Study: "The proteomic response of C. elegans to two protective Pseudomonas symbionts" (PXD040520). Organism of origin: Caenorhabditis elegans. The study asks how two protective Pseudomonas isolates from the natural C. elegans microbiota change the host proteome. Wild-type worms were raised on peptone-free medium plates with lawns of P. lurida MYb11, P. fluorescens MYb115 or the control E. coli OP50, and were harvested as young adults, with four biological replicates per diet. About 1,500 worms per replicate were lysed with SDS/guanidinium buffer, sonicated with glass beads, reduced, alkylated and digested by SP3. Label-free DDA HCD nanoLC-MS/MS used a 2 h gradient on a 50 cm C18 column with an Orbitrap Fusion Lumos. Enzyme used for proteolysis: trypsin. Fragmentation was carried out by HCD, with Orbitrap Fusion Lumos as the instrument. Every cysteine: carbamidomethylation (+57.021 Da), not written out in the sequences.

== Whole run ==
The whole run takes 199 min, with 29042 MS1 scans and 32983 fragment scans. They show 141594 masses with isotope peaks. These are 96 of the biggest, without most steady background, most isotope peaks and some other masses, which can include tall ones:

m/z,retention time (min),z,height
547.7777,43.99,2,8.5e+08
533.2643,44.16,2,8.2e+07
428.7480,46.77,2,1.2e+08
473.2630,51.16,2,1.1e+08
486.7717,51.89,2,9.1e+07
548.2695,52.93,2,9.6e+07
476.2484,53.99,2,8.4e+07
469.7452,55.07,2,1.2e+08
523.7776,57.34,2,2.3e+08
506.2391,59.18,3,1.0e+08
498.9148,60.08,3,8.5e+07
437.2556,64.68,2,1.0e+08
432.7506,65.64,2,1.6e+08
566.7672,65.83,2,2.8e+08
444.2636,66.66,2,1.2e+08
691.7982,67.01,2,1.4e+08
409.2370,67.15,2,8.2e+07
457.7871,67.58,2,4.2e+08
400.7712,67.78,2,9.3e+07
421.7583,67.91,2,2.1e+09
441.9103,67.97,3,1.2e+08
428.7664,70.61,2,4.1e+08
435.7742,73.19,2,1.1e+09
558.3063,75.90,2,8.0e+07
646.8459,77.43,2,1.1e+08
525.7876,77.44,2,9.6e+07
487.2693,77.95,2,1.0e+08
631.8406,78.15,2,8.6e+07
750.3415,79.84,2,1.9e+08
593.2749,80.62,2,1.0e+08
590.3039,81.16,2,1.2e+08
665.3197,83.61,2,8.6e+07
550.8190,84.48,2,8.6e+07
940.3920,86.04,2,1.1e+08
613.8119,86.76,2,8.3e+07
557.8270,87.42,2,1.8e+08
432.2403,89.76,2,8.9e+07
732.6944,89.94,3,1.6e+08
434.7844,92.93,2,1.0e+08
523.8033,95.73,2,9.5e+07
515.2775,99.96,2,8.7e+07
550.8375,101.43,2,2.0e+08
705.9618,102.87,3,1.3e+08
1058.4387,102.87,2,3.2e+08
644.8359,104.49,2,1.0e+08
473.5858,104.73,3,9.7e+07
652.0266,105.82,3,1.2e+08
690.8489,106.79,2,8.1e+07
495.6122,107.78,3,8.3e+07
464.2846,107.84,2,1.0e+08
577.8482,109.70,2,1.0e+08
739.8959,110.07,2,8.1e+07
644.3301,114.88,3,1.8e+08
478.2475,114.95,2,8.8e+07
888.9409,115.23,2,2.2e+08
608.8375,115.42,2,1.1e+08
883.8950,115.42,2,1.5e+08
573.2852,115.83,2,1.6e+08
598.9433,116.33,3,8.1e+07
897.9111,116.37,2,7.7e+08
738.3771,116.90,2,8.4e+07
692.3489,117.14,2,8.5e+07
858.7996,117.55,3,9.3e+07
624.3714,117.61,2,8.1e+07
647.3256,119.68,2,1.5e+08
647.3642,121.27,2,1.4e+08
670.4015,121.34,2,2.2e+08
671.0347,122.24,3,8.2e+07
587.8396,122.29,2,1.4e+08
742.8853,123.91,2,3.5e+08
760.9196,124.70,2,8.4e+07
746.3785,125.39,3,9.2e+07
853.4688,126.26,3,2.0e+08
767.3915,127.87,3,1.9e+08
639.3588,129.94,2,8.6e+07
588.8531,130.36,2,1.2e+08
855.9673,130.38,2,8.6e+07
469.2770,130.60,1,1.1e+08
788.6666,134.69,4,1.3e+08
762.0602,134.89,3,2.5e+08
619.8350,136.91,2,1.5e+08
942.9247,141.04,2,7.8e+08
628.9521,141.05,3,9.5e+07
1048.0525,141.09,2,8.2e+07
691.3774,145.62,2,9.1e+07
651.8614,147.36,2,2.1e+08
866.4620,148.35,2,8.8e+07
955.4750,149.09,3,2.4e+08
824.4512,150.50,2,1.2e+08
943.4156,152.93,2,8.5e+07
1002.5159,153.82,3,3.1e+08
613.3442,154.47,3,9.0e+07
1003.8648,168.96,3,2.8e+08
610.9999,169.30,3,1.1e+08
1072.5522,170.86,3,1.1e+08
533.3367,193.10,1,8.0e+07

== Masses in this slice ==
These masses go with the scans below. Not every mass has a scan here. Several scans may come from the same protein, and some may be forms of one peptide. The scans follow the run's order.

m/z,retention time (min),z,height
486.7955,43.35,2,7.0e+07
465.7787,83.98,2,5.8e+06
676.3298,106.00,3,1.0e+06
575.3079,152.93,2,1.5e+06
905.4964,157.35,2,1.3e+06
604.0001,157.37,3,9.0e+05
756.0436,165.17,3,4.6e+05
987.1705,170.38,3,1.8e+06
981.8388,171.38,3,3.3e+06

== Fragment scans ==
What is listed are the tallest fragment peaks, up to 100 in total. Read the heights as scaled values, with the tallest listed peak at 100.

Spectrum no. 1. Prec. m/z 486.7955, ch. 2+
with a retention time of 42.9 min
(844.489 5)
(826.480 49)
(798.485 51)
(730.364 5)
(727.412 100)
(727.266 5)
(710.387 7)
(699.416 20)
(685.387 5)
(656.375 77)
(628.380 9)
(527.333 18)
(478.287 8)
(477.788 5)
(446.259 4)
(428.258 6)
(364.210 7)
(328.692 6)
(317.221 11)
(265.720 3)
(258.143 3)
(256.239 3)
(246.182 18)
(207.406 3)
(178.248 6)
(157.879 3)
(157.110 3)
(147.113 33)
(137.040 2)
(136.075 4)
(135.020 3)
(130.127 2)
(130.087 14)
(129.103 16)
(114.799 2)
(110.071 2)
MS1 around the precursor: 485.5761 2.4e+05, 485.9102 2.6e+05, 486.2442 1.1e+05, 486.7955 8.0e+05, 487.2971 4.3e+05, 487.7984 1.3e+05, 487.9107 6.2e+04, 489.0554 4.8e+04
Ion assignments:
* 129.103 = y1-H2O
* 130.087 = y1-NH3
* 147.113 = y1
* 246.182 = y2
* 258.143 = int. TGV
* 317.221 = y3
* 328.692 = b6²⁺
* 364.210 = b7²⁺
* 428.258 = b4
* 446.259 = y4
* 477.788 = precursor-H2O²⁺
* 478.287 = precursor-NH3²⁺
* 527.333 = b5
* 628.380 = a6
* 656.375 = b6
* 685.387 = y7-H2O
* 699.416 = a7
* 710.387 = b7-NH3
* 727.412 = b7
* 798.485 = a8
* 826.480 = b8
Best match: RITGVEAVK, probability 99%

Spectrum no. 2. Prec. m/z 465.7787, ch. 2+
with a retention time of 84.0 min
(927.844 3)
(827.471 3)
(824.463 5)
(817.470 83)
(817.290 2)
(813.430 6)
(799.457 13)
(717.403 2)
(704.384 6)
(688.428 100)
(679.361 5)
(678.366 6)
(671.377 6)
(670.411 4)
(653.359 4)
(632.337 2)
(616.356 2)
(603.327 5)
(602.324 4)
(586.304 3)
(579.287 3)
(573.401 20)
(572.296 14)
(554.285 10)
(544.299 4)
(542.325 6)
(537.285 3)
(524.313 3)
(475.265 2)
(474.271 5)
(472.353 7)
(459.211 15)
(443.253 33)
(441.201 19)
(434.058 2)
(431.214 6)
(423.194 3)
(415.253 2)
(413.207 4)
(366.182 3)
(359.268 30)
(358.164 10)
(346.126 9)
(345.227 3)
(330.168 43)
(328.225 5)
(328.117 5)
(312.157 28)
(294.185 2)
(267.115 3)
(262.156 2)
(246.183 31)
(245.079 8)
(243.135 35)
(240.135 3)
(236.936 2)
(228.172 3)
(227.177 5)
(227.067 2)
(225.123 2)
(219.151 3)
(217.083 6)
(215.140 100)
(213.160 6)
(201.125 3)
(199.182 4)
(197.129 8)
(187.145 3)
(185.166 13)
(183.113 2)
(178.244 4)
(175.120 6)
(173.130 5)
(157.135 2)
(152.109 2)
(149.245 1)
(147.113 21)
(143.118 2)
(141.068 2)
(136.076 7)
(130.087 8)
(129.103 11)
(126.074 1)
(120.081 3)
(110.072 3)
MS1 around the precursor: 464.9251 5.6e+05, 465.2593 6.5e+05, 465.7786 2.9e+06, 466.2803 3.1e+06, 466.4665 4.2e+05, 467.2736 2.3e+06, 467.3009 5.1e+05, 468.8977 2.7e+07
Ion assignments:
* 129.103 = y1-H2O
* 130.087 = y1-NH3
* 147.113 = y1
* 185.166 = int. LV-CO
* 199.182 = int. IL-CO
* 213.160 = int. LV
* 215.140 = a2
* 217.083 = int. DT
* 225.123 = b2-H2O
* 227.067 = int. ED-H2O
* 227.177 = int. IL
* 228.172 = y2-H2O
* 243.135 = b2
* 245.079 = int. ED
* 246.183 = y2
* 328.117 = int. EDT-H2O
* 328.225 = int. TIL
* 330.168 = a3
* 346.126 = int. EDT
* 358.164 = b3
* 359.268 = y3
* 431.214 = a4
* 441.201 = b4-H2O
* 443.253 = int. DTIL
* 459.211 = b4
* 472.353 = y4
* 544.299 = a5
* 554.285 = b5-H2O
* 572.296 = b5
* 573.401 = y5
* 670.411 = y6-H2O
* 688.428 = y6
* 799.457 = y7-H2O
* 817.470 = y7
Best match: LEDTILVK, probability 99%

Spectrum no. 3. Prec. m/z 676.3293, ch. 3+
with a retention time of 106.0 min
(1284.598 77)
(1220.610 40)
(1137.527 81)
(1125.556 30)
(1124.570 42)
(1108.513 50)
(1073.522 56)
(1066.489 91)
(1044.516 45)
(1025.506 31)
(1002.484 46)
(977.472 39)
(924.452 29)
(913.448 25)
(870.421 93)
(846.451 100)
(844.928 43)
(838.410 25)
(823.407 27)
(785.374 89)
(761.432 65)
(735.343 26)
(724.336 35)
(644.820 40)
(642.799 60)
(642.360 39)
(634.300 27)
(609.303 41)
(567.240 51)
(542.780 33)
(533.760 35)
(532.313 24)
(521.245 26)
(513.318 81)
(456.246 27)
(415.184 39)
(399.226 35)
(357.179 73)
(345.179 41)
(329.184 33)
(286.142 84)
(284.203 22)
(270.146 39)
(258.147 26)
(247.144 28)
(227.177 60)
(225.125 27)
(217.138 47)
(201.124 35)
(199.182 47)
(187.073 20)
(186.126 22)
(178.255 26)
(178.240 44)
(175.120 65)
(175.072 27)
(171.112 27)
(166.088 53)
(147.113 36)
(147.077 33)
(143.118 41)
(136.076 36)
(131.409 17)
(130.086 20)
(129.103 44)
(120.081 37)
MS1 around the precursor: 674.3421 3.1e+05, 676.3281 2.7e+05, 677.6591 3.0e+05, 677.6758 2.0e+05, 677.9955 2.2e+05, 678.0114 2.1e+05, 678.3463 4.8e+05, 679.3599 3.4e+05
Ion assignments:
* 120.081 = immonium F
* 129.103 = y1-H2O
* 130.086 = y1-NH3
* 147.077 = a2
* 147.113 = y1
* 175.072 = b2
* 258.147 = y2-NH3
* 270.146 = b3-H2O
* 286.142 = int. GID
* 345.179 = b4
* 357.179 = int. GIDA
* 399.226 = int. LGID
* 532.313 = y4
* 642.799 = y11²⁺
* 785.374 = y14²⁺
* 870.421 = y16²⁺
* 1066.489 = y9
* 1073.522 = y10-CH4SO
* 1137.527 = y10
* 1284.598 = y11
Best match: SSLGIDAVFAGTNDM[+15.9949]KEQK, probability 99%

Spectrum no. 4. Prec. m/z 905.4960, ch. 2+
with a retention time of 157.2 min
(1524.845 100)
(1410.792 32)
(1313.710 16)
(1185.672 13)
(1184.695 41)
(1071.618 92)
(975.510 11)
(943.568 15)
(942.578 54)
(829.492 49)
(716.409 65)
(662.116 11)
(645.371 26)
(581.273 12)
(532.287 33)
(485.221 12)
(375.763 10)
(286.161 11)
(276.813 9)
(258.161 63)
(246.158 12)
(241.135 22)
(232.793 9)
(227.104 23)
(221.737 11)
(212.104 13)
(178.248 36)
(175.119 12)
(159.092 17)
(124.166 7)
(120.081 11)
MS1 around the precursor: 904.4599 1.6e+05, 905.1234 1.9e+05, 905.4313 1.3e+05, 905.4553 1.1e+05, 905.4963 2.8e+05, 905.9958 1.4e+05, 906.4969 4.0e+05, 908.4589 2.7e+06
Ion assignments:
* 159.092 = immonium W
* 175.119 = y1
* 212.104 = int. GGP
* 227.104 = int. PE
* 246.158 = y2
* 258.161 = a2
* 532.287 = y5
* 645.371 = y6
* 716.409 = y7
* 829.492 = y8
* 942.578 = y9
* 1071.618 = y10
* 1184.695 = y11
* 1410.792 = y13
* 1524.845 = y15
Best match: WVGGPEIELLAIATNAR, probability 99%

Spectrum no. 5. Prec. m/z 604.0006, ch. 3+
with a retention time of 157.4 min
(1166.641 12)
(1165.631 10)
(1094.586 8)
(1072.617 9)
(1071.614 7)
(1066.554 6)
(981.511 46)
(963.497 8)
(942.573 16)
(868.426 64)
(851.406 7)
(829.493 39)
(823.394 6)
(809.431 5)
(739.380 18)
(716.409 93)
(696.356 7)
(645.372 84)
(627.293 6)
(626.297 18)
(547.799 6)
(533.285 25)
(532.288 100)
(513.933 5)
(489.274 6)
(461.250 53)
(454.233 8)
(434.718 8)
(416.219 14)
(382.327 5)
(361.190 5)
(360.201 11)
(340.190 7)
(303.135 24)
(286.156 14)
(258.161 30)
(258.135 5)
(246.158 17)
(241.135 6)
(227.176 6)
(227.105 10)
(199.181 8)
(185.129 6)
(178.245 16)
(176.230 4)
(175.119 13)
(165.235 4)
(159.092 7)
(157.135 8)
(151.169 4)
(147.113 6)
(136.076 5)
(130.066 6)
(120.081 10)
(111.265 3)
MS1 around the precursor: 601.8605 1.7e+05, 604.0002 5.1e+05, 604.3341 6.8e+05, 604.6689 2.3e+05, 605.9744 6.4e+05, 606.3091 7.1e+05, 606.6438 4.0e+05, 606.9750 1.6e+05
The same neutral mass as scan 4, in a different charge state and at about the same time. Shared peaks include scan 4's y1, y2, y5, y6, y7, y8, y9 and y10.
Ion assignments:
* 157.135 = int. LA-CO
* 159.092 = immonium W
* 175.119 = y1
* 185.129 = int. LA
* 199.181 = int. LL-CO
* 227.105 = int. PE
* 227.176 = int. LL
* 246.158 = y2
* 258.135 = y5-NH3²⁺
* 258.161 = a2
* 286.156 = b2
* 340.190 = int. PEI
* 360.201 = y3
* 461.250 = y4
* 532.288 = y5
* 626.297 = b6
* 645.372 = y6
* 716.409 = y7
* 739.380 = b7
* 829.493 = y8
* 868.426 = b8
* 942.573 = y9
* 963.497 = b9-H2O
* 981.511 = b9
* 1071.614 = y10
* 1072.617 = y10+i
* 1094.586 = b10
* 1165.631 = b11
* 1166.641 = b11+i
Best match: WVGGPEIELLAIATNAR, probability 99%

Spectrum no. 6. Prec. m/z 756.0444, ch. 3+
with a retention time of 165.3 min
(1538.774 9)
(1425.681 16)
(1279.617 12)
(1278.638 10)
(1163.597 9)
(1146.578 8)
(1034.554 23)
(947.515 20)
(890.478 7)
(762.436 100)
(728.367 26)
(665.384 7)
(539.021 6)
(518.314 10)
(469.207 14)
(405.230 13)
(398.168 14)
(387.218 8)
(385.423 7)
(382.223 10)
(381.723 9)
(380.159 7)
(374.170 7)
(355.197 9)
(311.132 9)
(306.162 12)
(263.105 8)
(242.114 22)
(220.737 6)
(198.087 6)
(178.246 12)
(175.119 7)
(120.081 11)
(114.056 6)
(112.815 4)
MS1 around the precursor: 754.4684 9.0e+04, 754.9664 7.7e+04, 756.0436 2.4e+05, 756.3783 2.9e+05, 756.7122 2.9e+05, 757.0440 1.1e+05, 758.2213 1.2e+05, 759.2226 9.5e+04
Ion assignments:
* 114.056 = b1
* 120.081 = immonium F
* 175.119 = y1
* 242.114 = b2
* 263.105 = int. FD
* 306.162 = y2
* 311.132 = b3-H2O
* 374.170 = int. QSSA
* 381.723 = y6²⁺
* 387.218 = y3-H2O
* 398.168 = b4-H2O
* 405.230 = y3
* 469.207 = b5-H2O
* 518.314 = y4
* 665.384 = y5
* 728.367 = b7
* 762.436 = y6
* 947.515 = y8
* 1034.554 = y9
* 1146.578 = y10-NH3
* 1163.597 = y10
* 1278.638 = y11
* 1425.681 = y12
* 1538.774 = y13
Best match: [+42.0106]-AQSSAQLLFDESGQPFIVMR, probability 99%

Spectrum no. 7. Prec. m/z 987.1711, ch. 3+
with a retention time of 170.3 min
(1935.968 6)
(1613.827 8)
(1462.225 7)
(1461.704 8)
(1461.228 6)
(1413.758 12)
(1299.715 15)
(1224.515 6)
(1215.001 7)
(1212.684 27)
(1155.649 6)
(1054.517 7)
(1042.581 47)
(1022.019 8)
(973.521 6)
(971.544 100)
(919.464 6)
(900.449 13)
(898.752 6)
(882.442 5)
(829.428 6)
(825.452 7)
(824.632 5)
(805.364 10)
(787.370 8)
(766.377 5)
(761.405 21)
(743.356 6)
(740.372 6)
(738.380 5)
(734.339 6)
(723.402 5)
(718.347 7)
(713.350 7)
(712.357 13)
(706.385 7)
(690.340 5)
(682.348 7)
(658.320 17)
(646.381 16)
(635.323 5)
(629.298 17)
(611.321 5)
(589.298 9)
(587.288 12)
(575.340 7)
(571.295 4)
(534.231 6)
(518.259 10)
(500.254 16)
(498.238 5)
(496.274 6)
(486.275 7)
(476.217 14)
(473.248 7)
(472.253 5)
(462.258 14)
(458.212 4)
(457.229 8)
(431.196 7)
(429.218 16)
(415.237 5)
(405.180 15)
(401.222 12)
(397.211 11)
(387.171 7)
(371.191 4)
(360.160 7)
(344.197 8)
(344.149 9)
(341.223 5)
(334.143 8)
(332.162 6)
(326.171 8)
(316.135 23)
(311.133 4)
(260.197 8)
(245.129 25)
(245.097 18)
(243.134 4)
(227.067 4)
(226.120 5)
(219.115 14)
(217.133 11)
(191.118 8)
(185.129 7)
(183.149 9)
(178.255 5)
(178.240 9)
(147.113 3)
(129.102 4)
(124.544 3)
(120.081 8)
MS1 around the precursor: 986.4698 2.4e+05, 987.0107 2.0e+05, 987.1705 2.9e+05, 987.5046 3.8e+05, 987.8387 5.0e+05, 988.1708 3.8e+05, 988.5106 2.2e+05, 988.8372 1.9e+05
Ion assignments:
* 120.081 = immonium F
* 129.102 = y1-H2O
* 147.113 = y1
* 185.129 = int. AL
* 191.118 = a2
* 219.115 = b2
* 243.134 = int. LE
* 245.097 = int. PM[+15.9949]
* 260.197 = y2
* 316.135 = int. PM[+15.9949]A
* 326.171 = int. PID
* 332.162 = int. M[+15.9949]AL
* 334.143 = int. FAD
* 371.191 = int. ADAL
* 387.171 = b4-H2O
* 397.211 = int. APID
* 405.180 = b4
* 429.218 = int. IPM[+15.9949]A
* 462.258 = y4
* 476.217 = b5
* 486.275 = y9²⁺
* 500.254 = int. PM[+15.9949]ALA
* 571.295 = b6-H2O
* 575.340 = y5
* 589.298 = b6
* 629.298 = int. PM[+15.9949]ALAE
* 646.381 = y6
* 718.347 = b7
* 761.405 = y7
* 787.370 = b8-H2O
* 805.364 = b8
* 900.449 = b9-H2O
* 971.544 = y9
* 1042.581 = y10
* 1155.649 = y11
* 1212.684 = y12
* 1299.715 = y13
* 1413.758 = y14
* 1613.827 = y16
Best match: AFADALESIPM[+15.9949]ALAENSGLAPIDALSDLK, probability 99%

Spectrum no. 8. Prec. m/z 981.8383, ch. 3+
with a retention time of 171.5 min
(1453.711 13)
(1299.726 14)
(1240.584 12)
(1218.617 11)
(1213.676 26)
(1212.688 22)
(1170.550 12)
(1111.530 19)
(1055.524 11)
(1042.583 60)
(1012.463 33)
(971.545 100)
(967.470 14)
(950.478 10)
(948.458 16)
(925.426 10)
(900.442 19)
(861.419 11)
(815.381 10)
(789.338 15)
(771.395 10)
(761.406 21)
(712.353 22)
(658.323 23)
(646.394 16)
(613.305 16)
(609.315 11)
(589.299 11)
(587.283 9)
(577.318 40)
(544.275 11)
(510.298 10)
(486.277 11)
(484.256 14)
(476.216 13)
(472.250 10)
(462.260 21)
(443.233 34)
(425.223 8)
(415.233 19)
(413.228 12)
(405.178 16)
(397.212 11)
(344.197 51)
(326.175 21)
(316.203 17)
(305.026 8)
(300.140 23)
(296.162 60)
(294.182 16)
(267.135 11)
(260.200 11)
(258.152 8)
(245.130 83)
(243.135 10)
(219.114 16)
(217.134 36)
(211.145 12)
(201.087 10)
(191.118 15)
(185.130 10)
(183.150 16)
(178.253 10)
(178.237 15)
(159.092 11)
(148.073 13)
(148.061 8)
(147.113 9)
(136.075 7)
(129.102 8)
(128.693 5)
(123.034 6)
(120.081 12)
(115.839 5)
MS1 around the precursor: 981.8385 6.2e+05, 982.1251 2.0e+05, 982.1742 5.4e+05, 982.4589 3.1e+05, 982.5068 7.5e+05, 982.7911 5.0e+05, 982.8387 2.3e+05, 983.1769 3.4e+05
Against scan 7, the neutral mass is about 16.00 Da lighter. Recurring here: that scan's y2, y4, y7, y9, y9²⁺, y10, y12 and y13.
Ion assignments:
* 120.081 = immonium F
* 129.102 = y1-H2O
* 147.113 = y1
* 191.118 = a2
* 219.114 = b2
* 260.200 = y2
* 300.140 = int. PMA
* 326.175 = int. PID
* 397.212 = int. APID
* 405.178 = b4
* 462.260 = y4
* 476.216 = b5
* 486.277 = y9²⁺
* 510.298 = int. PIDAL
* 589.299 = b6
* 613.305 = int. PMALAE
* 761.406 = y7
* 900.442 = b9-H2O
* 971.545 = y9
* 1042.583 = y10
* 1212.688 = y12
* 1299.726 = y13
Best match: AFADALESIPMALAENSGLAPIDALSDLK, probability 90%

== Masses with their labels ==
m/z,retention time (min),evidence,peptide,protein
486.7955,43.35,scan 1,RITGVEAVK,cct-5
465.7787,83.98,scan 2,LEDTILVK,cct-5
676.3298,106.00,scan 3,SSLGIDAVFAGTNDM[+15.9949]KEQK,cct-5
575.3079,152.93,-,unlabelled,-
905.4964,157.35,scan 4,WVGGPEIELLAIATNAR,cct-5
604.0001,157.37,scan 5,WVGGPEIELLAIATNAR,cct-5
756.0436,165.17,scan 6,[+42.0106]-AQSSAQLLFDESGQPFIVMR,cct-5
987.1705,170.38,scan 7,AFADALESIPM[+15.9949]ALAENSGLAPIDALSDLK,cct-5
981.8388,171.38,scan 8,AFADALESIPMALAENSGLAPIDALSDLK,cct-5

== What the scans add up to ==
- Scans 1, 2, 3, 4, 5, 6, 7 and 8: 6 peptides of T-complex protein 1 subunit epsilon (cct-5, P47209). These scans cover residues 2-21, 28-36, 218-225, 323-339, 449-477 and 486-504 of its 542 residues.